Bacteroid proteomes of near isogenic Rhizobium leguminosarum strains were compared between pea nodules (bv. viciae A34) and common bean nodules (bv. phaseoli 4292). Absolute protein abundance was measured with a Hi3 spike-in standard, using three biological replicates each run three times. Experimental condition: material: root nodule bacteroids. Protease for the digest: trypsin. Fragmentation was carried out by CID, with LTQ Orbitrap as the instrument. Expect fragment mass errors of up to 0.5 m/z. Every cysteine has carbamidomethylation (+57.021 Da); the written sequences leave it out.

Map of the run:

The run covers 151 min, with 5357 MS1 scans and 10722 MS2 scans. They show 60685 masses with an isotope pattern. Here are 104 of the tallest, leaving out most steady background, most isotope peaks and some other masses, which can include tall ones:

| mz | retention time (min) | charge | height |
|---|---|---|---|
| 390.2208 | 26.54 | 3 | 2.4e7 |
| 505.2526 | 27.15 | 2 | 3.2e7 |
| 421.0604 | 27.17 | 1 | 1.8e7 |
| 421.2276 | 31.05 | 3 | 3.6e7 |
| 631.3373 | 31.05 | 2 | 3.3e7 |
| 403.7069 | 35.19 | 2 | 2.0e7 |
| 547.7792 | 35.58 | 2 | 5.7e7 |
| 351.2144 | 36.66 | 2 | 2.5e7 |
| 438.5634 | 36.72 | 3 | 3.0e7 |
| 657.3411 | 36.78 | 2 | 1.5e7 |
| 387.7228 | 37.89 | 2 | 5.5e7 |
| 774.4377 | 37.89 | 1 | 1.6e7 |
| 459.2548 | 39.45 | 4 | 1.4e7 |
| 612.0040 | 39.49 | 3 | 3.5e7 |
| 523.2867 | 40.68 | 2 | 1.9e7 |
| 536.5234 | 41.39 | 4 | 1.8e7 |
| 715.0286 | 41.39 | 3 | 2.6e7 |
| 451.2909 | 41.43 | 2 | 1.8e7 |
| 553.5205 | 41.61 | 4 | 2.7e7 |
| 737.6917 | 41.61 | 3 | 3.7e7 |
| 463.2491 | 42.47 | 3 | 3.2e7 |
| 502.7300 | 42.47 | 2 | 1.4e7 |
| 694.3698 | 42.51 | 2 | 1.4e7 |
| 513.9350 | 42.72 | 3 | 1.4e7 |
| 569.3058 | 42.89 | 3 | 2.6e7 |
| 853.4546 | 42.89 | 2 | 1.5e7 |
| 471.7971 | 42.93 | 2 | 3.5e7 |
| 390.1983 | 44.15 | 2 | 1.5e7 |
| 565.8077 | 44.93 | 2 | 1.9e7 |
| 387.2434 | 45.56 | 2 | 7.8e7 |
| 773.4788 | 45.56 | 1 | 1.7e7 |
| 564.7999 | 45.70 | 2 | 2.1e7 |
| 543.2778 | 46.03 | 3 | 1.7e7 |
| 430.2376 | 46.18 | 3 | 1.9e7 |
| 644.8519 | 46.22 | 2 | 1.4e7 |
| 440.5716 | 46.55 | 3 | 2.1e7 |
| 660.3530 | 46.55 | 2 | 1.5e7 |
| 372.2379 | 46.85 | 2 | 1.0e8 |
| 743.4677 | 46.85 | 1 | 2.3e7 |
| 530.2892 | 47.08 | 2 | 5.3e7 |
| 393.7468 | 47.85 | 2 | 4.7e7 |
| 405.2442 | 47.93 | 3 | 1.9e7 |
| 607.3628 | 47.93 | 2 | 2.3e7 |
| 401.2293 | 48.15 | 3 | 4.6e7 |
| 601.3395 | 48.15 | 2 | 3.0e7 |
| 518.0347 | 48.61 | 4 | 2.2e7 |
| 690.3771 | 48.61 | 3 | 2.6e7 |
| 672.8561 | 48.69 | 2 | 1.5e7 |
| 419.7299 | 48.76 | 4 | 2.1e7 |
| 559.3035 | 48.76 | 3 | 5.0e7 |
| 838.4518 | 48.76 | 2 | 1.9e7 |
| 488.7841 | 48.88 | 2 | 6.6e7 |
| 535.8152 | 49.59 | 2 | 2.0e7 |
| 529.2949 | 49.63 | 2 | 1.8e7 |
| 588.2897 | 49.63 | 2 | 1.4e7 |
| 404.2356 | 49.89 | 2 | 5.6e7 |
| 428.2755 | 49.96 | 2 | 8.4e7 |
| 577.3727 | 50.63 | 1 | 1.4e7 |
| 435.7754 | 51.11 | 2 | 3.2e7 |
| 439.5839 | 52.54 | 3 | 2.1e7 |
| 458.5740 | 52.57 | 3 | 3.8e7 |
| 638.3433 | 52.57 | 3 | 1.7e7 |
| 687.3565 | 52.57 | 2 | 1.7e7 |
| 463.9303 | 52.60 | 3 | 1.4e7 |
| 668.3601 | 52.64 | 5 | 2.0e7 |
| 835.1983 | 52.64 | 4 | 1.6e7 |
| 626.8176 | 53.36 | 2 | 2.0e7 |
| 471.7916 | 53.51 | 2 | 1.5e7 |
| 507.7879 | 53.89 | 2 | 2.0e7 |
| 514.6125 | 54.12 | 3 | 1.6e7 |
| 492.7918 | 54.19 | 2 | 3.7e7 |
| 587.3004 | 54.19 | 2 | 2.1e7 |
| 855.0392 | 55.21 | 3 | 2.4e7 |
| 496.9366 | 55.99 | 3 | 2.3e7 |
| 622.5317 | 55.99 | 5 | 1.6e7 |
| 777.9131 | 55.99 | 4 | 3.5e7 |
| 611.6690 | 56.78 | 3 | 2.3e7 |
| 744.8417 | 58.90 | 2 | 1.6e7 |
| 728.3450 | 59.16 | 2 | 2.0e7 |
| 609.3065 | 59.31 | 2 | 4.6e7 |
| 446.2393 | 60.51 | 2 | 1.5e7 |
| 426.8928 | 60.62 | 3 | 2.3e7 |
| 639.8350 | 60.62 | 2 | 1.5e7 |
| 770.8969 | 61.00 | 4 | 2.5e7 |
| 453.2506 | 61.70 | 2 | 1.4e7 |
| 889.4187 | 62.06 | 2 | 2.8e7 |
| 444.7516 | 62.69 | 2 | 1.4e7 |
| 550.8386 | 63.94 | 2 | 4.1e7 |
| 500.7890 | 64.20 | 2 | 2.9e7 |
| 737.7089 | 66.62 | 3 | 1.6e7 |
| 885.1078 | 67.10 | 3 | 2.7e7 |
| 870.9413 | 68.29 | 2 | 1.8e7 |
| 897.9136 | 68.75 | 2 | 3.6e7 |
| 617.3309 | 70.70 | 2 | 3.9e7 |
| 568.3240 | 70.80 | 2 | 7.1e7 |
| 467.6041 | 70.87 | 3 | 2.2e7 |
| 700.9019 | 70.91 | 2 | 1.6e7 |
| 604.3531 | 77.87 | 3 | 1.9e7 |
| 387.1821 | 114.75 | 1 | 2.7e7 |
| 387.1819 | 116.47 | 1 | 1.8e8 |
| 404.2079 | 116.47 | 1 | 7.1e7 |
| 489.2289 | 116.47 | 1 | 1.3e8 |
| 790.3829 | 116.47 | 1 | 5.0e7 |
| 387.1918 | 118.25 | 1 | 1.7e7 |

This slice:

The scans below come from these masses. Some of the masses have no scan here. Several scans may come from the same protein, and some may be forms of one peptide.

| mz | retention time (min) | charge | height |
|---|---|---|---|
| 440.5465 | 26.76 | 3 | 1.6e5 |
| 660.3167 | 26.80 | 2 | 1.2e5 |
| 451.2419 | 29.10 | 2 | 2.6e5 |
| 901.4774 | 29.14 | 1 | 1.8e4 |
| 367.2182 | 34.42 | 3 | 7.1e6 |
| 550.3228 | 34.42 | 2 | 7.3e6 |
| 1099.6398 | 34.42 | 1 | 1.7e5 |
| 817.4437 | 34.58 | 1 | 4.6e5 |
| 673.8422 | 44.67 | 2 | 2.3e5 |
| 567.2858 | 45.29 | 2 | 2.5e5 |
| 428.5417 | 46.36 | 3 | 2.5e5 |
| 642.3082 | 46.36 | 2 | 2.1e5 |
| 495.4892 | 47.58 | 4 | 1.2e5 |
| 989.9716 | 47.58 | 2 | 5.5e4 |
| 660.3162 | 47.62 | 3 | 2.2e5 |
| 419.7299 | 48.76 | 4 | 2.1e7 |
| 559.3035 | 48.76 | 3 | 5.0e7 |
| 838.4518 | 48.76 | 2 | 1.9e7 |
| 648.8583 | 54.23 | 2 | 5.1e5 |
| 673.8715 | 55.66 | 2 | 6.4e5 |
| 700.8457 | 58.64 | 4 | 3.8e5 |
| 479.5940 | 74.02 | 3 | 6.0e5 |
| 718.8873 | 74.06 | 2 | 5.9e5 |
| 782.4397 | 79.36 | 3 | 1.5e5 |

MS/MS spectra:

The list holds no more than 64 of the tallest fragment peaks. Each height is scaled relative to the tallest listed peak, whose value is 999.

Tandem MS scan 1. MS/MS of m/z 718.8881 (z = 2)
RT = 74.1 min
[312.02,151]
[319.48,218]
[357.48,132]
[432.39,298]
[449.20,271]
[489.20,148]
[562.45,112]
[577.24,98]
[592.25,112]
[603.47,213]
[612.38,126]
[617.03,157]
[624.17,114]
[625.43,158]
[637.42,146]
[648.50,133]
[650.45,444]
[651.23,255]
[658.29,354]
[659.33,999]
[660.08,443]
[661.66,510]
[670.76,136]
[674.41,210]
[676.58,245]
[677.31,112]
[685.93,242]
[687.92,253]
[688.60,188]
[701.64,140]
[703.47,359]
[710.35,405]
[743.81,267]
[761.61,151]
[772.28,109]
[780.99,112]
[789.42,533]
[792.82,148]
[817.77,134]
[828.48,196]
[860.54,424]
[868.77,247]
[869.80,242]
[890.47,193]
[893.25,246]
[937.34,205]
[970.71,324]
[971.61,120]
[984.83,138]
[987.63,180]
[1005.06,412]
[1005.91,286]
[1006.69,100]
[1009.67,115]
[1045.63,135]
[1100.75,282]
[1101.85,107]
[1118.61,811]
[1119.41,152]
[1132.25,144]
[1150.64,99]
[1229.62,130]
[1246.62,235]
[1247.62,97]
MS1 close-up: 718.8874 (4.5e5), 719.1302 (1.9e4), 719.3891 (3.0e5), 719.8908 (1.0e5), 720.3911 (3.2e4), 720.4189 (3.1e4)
Peaks accounted for: 319.48 = y3 | 432.39 = y4 | 648.50 = y6 | 761.61 = y7 | 860.54 = y8 | 661.66 = y12++ | 449.20 = b4 | 577.24 = b5 | 789.42 = b7 | 890.47 = b8 | 1118.61 = b10 | 1246.62 = b11 | 658.29 = b6-H2O | 987.63 = b9-H2O | 1229.62 = b11-NH3 | 659.33 = b12++ or b6-NH3 | 710.35 = parent-H2O++ | 1247.62 = b11 M+1
Sequences that fit:
1. DAFDKVLTDLKAT, near certain, 99%

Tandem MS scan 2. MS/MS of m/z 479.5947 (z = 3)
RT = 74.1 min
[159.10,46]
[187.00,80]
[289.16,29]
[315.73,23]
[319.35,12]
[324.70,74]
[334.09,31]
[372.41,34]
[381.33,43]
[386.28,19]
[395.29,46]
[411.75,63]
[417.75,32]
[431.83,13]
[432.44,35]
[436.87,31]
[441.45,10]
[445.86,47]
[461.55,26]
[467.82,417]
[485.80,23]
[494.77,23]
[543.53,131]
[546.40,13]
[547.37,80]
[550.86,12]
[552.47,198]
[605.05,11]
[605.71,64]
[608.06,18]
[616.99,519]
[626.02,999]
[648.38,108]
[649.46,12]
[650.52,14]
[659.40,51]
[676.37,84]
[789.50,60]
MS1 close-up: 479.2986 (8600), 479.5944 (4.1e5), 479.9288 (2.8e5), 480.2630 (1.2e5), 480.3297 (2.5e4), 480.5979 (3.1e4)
Same neutral mass as scan 1, in a different charge state and at about the same time. The peaks in common include that scan's b7, y4 and y6.
Peaks accounted for: 432.44 = y4 | 547.37 = y5 | 648.38 = y6 | 381.33 = y7++ | 552.47 = y10++ | 626.02 = y11++ | 187.00 = b2 | 334.09 = b3 | 289.16 = b5++ | 676.37 = b6 | 789.50 = b7 | 395.29 = b7++ | 445.86 = b8++ | 315.73 = y6-H2O++ | 543.53 = y10-H2O++ | 616.99 = y11-H2O++ | 436.87 = b8-H2O++ | 159.10 = a2 | 649.46 = y6 M+1
Sequences that fit:
1. DAFDKVLTDLKAT, near certain, 99%

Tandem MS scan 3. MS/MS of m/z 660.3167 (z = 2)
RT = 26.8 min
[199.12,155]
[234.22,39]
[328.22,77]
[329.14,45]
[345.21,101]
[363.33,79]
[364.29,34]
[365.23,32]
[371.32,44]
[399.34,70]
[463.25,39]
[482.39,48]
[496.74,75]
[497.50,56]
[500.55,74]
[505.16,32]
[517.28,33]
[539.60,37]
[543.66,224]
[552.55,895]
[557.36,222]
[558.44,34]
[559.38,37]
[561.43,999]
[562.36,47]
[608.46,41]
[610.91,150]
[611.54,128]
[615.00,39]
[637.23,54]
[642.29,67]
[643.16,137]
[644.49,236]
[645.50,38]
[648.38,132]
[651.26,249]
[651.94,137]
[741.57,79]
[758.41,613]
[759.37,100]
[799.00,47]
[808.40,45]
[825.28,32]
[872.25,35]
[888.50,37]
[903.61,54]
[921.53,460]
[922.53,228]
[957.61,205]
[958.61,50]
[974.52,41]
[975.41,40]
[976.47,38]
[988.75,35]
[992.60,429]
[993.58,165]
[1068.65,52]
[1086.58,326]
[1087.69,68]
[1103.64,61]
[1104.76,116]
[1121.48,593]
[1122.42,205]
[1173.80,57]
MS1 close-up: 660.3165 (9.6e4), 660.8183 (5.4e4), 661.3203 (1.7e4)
Peaks accounted for: 234.22 = y2 | 363.33 = y3 | 557.36 = y5 | 644.49 = y6 | 758.41 = y7 | 921.53 = y8 | 992.60 = y9 | 1121.48 = y10 | 561.43 = y10++ | 610.91 = y11++ | 199.12 = b2 | 328.22 = b3 | 399.34 = b4 | 957.61 = b9 | 1086.58 = b10 | 1173.80 = b11 | 345.21 = y3-H2O | 482.39 = y4-H2O | 903.61 = y8-H2O | 974.52 = y9-H2O | 1103.64 = y10-H2O | 552.55 = y10-H2O++ | 1068.65 = b10-H2O | 371.32 = a4 | 648.38 = a6 | 651.26 = parent-H2O++ | 558.44 = y5 M+1 | 645.50 = y6 M+1 | 759.37 = y7 M+1 | 922.53 = y8 M+1 | 958.61 = b9 M+1 | 993.58 = y9 M+1 | 1087.69 = b10 M+1 | 1122.42 = y10 M+1
Sequences that fit:
1. VVEAYNSGHESK, near certain, 99%

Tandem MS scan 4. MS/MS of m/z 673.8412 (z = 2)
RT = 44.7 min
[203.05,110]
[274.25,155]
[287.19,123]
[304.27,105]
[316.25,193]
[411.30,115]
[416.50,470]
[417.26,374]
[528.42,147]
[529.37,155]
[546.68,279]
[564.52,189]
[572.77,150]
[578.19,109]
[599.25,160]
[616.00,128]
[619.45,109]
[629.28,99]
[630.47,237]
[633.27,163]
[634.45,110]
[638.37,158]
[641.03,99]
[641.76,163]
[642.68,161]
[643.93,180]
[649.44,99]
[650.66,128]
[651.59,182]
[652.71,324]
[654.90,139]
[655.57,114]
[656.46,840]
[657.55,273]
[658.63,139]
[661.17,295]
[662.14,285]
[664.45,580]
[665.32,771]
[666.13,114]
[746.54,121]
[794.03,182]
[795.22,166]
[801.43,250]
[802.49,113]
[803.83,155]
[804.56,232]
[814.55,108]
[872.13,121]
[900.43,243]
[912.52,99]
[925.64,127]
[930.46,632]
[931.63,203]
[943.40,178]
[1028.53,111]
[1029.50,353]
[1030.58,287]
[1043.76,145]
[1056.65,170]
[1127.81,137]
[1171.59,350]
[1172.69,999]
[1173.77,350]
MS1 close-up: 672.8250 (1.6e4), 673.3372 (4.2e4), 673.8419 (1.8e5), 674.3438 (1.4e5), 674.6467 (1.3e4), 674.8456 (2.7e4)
Peaks accounted for: no assignments
Sequences that fit: no confident match

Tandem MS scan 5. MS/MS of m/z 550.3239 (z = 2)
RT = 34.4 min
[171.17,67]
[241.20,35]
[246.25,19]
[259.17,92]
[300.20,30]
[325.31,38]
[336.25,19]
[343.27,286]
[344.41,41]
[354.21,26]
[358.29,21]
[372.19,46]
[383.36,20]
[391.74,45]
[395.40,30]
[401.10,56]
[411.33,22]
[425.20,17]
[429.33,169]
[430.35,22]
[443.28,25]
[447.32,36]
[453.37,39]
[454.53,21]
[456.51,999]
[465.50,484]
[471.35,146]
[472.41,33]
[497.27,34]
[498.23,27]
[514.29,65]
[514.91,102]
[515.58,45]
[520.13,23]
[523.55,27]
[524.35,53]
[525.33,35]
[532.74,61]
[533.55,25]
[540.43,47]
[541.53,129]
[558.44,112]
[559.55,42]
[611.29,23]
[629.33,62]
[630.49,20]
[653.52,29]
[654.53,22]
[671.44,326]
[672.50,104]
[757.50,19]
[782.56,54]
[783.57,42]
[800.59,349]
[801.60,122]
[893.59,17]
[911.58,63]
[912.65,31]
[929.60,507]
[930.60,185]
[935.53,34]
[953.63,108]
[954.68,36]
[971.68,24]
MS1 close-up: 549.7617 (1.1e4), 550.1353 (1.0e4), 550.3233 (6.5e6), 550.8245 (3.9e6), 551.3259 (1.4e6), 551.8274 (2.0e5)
Peaks accounted for: 246.25 = y2 | 343.27 = y3 | 471.35 = y4 | 558.44 = y5 | 671.44 = y6 | 800.59 = y7 | 929.60 = y8 | 465.50 = y8++ | 514.91 = y9++ | 171.17 = b2 | 300.20 = b3 | 429.33 = b4 | 629.33 = b6 | 757.50 = b7 | 953.63 = b9 | 325.31 = y3-H2O | 453.37 = y4-H2O | 540.43 = y5-H2O | 653.52 = y6-H2O | 782.56 = y7-H2O | 911.58 = y8-H2O | 456.51 = y8-H2O++ | 411.33 = b4-H2O | 524.35 = b5-H2O | 611.29 = b6-H2O | 935.53 = b9-H2O | 541.53 = parent-H2O++ | 430.35 = b4 M+1 | 472.41 = y4 M+1 | 559.55 = y5 M+1 | 630.49 = b6 M+1 | 672.50 = y6 M+1 | 801.60 = y7 M+1 | 930.60 = y8 M+1 | 954.68 = b9 M+1
Sequences that fit:
1. AVEEISKPVK, near certain, 99%

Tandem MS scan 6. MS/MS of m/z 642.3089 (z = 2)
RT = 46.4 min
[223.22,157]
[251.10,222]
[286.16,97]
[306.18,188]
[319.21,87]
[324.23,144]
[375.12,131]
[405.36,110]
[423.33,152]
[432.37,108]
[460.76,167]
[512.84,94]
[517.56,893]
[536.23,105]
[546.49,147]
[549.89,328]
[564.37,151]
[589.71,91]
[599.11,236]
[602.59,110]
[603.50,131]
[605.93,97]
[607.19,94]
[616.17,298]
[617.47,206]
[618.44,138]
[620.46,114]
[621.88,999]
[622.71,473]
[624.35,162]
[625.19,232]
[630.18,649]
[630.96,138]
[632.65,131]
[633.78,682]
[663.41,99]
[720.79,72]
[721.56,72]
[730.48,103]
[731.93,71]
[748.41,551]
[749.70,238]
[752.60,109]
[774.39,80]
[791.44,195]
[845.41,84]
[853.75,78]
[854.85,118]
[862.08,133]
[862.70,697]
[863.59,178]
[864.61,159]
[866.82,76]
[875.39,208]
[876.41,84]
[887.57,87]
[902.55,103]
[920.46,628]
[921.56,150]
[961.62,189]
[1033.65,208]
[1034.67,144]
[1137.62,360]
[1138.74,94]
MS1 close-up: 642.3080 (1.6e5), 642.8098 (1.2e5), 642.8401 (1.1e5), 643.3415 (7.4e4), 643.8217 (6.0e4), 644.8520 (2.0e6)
Peaks accounted for: 319.21 = y3 | 546.49 = y5 | 617.47 = y6 | 748.41 = y7 | 432.37 = y8++ | 920.46 = y9 | 1033.65 = y10 | 517.56 = y10++ | 599.11 = y11++ | 251.10 = b2 | 536.23 = b5 | 1137.62 = b11 | 730.48 = y7-H2O | 902.55 = y9-H2O | 721.56 = b7-NH3 | 791.44 = b8-H2O | 223.22 = a2 | 633.78 = parent-H2O++ | 921.56 = y9 M+1 | 1034.67 = y10 M+1 | 1138.74 = b11 M+1
Sequences that fit:
1. SYLGDMAARGDK, near certain, 99%

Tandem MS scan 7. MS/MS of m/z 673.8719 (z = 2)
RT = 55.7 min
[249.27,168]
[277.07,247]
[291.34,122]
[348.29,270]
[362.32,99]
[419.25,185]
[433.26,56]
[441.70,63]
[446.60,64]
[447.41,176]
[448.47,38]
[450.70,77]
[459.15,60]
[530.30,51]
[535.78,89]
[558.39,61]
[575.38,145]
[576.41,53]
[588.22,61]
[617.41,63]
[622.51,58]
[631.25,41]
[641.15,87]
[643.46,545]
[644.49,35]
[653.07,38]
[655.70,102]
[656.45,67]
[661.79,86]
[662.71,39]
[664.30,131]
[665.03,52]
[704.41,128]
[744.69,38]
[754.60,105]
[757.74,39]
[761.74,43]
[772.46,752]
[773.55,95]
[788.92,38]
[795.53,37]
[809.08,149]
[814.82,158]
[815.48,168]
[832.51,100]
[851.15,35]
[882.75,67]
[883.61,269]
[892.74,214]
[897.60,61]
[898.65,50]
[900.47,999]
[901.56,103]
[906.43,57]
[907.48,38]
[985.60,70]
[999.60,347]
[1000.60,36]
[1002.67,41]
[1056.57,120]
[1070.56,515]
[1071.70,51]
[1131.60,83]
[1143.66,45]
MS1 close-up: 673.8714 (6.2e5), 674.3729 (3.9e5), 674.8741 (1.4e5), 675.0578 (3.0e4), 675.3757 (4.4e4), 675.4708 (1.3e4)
Peaks accounted for: 291.34 = y3 | 362.32 = y4 | 433.26 = y5 | 643.46 = y7 | 772.46 = y8 | 900.47 = y9 | 999.60 = y10 | 1070.56 = y11 | 535.78 = y11++ | 617.41 = y12++ | 277.07 = b2 | 348.29 = b3 | 447.41 = b4 | 575.38 = b5 | 704.41 = b6 | 985.60 = b9 | 1056.57 = b10 | 1143.66 = b11 | 558.39 = b5-NH3 | 897.60 = b8-NH3 | 249.27 = a2 | 419.25 = a4 | 665.03 = parent-H2O++ | 448.47 = b4 M+1 | 576.41 = b5 M+1 | 644.49 = y7 M+1 | 773.55 = y8 M+1 | 901.56 = y9 M+1 | 1000.60 = y10 M+1 | 1071.70 = y11 M+1
Sequences that fit:
1. LYAVQEPLAASGK, near certain, 99%

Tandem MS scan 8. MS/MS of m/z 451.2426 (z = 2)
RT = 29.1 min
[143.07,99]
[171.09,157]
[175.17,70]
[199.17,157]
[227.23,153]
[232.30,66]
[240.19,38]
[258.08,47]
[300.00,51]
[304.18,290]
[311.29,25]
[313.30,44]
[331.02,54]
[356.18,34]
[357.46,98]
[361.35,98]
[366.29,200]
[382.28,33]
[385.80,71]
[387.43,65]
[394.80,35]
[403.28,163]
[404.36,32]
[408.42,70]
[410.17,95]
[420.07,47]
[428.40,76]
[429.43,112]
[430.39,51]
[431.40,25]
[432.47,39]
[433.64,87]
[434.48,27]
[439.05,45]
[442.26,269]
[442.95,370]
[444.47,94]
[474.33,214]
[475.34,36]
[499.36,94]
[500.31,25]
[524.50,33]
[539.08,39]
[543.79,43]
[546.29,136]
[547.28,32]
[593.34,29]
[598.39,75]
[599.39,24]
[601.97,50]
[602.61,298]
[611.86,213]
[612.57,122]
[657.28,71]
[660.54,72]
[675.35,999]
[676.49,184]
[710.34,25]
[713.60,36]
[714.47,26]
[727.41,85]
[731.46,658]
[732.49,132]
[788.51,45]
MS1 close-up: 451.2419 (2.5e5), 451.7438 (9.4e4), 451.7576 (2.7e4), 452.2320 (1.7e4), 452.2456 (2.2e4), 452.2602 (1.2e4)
Peaks accounted for: 175.17 = y1 | 304.18 = y2 | 403.28 = y3 | 474.33 = y4 | 731.46 = y6 | 366.29 = y6++ | 171.09 = b2 | 428.40 = b4 | 499.36 = b5 | 598.39 = b6 | 727.41 = b7 | 410.17 = b4-H2O | 710.34 = b7-NH3 | 143.07 = a2 | 442.26 = parent-H2O++ | 404.36 = y3 M+1 | 475.34 = y4 M+1 | 500.31 = b5 M+1 | 599.39 = b6 M+1 | 732.49 = y6 M+1
Sequences that fit:
1. AVEQAVER, near certain, 99%

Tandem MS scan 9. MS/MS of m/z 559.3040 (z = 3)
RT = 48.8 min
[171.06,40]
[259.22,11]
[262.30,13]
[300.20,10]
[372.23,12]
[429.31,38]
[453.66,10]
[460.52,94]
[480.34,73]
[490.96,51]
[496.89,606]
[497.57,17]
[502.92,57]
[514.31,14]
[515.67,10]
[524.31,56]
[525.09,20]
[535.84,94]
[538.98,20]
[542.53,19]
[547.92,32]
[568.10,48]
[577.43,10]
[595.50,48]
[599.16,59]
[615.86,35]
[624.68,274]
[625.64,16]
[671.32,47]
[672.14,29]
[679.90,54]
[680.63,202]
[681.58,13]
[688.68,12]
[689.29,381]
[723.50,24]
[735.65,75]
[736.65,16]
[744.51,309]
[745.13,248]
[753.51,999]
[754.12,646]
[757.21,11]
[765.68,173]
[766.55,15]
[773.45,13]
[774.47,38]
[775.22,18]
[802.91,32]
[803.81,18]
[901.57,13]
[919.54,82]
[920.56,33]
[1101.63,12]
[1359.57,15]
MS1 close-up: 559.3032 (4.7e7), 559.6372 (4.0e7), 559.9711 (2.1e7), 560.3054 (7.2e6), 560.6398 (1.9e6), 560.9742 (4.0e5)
Relative to scan 5, this peptide measures about 576.26 Da heavier. The peaks in common include that scan's b2, b3 and b4. Shifted by that mass, divided by the ion's charge: that scan's y3 to 919.54 (y8 here), y8++ to 753.51 (y13++ here), y9++ to 802.91 (y14++ here).
Peaks accounted for: 480.34 = y4 | 595.50 = y5 | 723.50 = y6 | 919.54 = y8 | 460.52 = y8++ | 568.10 = y10++ | 624.68 = y11++ | 689.29 = y12++ | 753.51 = y13++ | 502.92 = y13+++ | 802.91 = y14++ | 535.84 = y14+++ | 171.06 = b2 | 300.20 = b3 | 429.31 = b4 | 599.16 = b11++ | 765.68 = b14++ | 679.90 = y12-H2O++ | 680.63 = y12-NH3++ | 744.51 = y13-H2O++ | 745.13 = y13-NH3++ | 496.89 = y13-H2O+++ | 920.56 = y8 M+1
Sequences that fit:
1. AVEEISKPVKDAFDK, near certain, 99%

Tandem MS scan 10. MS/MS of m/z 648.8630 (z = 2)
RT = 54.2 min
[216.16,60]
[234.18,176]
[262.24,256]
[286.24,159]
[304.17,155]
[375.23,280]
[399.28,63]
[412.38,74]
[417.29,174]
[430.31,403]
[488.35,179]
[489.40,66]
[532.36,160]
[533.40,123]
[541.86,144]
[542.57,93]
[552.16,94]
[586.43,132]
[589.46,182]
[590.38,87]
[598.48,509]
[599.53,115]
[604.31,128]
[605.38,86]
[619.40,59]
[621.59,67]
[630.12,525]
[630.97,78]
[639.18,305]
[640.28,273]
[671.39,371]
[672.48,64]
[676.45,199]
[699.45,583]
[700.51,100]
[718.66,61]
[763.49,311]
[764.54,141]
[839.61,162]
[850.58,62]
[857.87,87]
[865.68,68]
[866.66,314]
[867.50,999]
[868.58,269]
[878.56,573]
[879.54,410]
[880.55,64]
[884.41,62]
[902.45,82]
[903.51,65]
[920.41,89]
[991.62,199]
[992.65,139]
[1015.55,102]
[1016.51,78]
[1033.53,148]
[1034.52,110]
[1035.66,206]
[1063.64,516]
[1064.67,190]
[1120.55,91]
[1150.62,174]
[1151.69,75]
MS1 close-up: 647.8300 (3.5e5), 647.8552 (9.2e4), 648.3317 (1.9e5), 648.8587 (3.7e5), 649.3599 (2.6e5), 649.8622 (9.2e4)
Peaks accounted for: 234.18 = y2 | 430.31 = y4 | 598.48 = y6 | 286.24 = b2 | 586.43 = b4 | 699.45 = b5 | 867.50 = b7 | 1063.64 = b9 | 532.36 = b9++ | 1150.62 = b10 | 216.16 = y2-H2O | 412.38 = y4-H2O | 850.58 = b7-NH3 | 1035.66 = a9 | 599.53 = y6 M+1 | 700.51 = b5 M+1 | 868.58 = b7 M+1 | 1064.67 = b9 M+1 | 1151.69 = b10 M+1
Sequences that fit:
1. REWNIPAPVSK, toss-up, 40%
2. another sequence or form, toss-up, 60%

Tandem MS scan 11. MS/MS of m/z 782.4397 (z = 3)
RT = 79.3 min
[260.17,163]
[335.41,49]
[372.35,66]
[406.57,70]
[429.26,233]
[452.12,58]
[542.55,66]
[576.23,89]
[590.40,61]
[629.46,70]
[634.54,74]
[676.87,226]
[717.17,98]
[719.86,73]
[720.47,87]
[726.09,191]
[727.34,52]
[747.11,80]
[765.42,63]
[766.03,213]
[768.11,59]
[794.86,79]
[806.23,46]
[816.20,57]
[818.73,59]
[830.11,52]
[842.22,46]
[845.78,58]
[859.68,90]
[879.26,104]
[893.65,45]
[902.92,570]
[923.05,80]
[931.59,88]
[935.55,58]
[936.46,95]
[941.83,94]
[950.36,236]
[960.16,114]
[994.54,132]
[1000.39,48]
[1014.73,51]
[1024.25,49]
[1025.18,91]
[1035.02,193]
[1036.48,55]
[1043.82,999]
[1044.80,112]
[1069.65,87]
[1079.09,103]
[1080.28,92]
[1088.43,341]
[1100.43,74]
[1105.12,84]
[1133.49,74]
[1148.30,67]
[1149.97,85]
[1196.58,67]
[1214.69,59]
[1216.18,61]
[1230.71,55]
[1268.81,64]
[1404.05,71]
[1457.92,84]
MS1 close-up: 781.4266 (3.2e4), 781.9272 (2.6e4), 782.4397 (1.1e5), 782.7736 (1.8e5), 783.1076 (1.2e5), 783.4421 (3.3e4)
Relative to scan 9, the neutral mass is about 669.41 Da heavier. Recurring here: scan 9's b4 and b14++. Moved by the same mass, divided by the ion's charge: that scan's y8++ to 794.86 (y14++ here), y10++ to 902.92 (y16++ here), y13++ to 1088.43 (y19++ here), y13+++ to 726.09 (y19+++ here).
Peaks accounted for: 260.17 = y2 | 931.59 = y8 | 794.86 = y14++ | 902.92 = y16++ | 1088.43 = y19++ | 726.09 = y19+++ | 429.26 = b4 | 629.46 = b6 | 1196.58 = b11 | 634.54 = b12++ | 765.42 = b14++ | 879.26 = b16++ | 1043.82 = b19++ | 1100.43 = b20++ | 893.65 = y16-H2O++ | 950.36 = y17-H2O++ | 1014.73 = y18-H2O++ | 1079.09 = y19-H2O++ | 936.46 = b9-NH3 | 1035.02 = b19-H2O++ or b19-NH3++
Sequences that fit:
1. AVEEISKPVKDAFDKVLTDLK, near certain, 99%

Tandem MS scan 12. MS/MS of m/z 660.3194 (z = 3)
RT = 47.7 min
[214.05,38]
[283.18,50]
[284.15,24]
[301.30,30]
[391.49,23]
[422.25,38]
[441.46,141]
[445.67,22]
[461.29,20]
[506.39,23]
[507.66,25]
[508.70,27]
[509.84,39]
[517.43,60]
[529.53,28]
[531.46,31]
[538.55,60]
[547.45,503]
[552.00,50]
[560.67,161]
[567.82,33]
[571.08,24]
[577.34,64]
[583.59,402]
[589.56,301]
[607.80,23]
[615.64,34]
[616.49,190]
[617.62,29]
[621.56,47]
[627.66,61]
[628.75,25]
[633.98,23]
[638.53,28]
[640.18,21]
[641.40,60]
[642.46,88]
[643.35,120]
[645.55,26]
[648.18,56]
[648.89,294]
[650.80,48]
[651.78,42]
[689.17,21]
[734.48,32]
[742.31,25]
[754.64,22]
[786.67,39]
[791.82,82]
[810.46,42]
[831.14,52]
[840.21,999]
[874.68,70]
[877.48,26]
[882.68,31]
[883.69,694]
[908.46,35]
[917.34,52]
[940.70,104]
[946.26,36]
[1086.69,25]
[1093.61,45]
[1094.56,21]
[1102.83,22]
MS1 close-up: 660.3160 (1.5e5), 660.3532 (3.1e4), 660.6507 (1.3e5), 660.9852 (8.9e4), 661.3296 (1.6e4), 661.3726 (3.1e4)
Peaks accounted for: 506.39 = y4 | 643.35 = y5 | 552.00 = y10++ | 616.49 = y11++ | 734.48 = y13++ | 791.82 = y15++ | 840.21 = y16++ | 883.69 = y17++ | 589.56 = y17+++ | 940.70 = y18++ | 214.05 = b2 | 877.48 = b9 | 283.18 = b3-H2O | 560.67 = y16+++ or b12-NH3++
Sequences that fit:
1. VNSPGGHVESGDSIHDMIK, near certain, 99%

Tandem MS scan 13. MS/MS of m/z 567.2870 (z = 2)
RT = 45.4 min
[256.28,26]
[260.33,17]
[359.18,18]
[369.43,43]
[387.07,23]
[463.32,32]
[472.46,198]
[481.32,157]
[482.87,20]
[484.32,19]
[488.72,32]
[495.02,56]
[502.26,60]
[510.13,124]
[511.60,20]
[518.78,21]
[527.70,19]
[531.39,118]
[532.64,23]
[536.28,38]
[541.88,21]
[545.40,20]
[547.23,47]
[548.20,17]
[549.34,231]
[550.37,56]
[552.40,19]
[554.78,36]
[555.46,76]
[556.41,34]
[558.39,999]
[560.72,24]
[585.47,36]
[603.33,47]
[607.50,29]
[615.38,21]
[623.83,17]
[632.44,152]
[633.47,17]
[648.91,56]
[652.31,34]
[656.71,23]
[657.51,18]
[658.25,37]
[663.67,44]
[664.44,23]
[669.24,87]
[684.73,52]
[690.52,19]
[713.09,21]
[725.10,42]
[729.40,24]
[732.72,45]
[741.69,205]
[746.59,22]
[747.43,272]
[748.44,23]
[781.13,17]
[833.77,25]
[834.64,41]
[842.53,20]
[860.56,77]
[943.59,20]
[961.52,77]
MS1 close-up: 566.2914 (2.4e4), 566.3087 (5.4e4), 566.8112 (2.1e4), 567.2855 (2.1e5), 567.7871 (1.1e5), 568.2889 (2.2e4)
Peaks accounted for: 531.39 = y4 | 632.44 = y5 | 747.43 = y6 | 860.56 = y7 | 961.52 = y8 | 481.32 = y8++ | 502.26 = b5 | 603.33 = b6 | 615.38 = y5-NH3 | 729.40 = y6-H2O | 842.53 = y7-H2O | 943.59 = y8-H2O | 472.46 = y8-H2O++ | 256.28 = b3-H2O | 484.32 = b5-H2O | 558.39 = parent-H2O++ | 633.47 = y5 M+1 | 748.44 = y6 M+1
Sequences that fit:
1. TATLDTPQMR, near certain, 99%

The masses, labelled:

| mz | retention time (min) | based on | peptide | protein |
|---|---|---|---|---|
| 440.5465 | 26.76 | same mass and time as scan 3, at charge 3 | VVEAYNSGHESK | ABC transporter substrate-binding protein (A0A2K9Z8Z4) |
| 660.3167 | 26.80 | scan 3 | VVEAYNSGHESK | ABC transporter substrate-binding protein (A0A2K9Z8Z4) |
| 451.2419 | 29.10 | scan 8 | AVEQAVER | hisD |
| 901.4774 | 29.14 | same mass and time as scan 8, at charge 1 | AVEQAVER | hisD |
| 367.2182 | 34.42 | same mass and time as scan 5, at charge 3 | AVEEISKPVK | Phasin (A0A7W9ZYB1) |
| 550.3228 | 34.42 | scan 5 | AVEEISKPVK | Phasin (A0A7W9ZYB1) |
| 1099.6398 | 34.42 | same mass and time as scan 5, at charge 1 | AVEEISKPVK | Phasin (A0A7W9ZYB1) |
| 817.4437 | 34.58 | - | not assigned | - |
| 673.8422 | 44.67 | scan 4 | not assigned | - |
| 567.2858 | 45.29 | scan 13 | TATLDTPQMR | ABC transporter substrate-binding protein (A0A2K9Z8Z4) |
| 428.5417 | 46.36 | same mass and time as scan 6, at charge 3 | SYLGDMAARGDK | Nucleoside hydrolase (A0A6P0D822) |
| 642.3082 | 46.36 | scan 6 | SYLGDMAARGDK | Nucleoside hydrolase (A0A6P0D822) |
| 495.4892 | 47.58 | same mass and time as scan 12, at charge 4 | VNSPGGHVESGDSIHDMIK | ATP-dependent Clp protease proteolytic subunit (A0ACD5F0D9) |
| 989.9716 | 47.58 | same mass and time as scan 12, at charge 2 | VNSPGGHVESGDSIHDMIK | ATP-dependent Clp protease proteolytic subunit (A0ACD5F0D9) |
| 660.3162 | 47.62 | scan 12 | VNSPGGHVESGDSIHDMIK | ATP-dependent Clp protease proteolytic subunit (A0ACD5F0D9) |
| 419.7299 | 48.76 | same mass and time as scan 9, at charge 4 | AVEEISKPVKDAFDK | Phasin (A0A7W9ZYB1) |
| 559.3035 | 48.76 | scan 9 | AVEEISKPVKDAFDK | Phasin (A0A7W9ZYB1) |
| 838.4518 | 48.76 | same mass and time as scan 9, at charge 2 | AVEEISKPVKDAFDK | Phasin (A0A7W9ZYB1) |
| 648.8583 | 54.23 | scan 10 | REWNIPAPVSK (only a guess) | Nucleoside hydrolase (A0A6P0D822), if the peptide is right |
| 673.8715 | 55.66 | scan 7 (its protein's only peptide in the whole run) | LYAVQEPLAASGK | YciI family protein (A0A444HLC0) (rests on one peptide) |
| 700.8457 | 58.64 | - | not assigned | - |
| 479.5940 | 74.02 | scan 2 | DAFDKVLTDLKAT | Phasin (A0A7W9ZYB1) |
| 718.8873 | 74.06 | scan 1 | DAFDKVLTDLKAT | Phasin (A0A7W9ZYB1) |
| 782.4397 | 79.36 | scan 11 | AVEEISKPVKDAFDKVLTDLK | Phasin (A0A7W9ZYB1) |

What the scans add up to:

- Scans 1, 2, 5, 9 and 11: 4 peptides of Phasin (GGE66_006090, A0A7W9ZYB1). These scans cover residues 129-151 of its 151 residues.
- Scans 3 and 13: 2 peptides of ABC transporter substrate-binding protein (CUJ84_Chr004387, A0A2K9Z8Z4). These scans cover residues 41-52 and 212-221 of its 412 residues.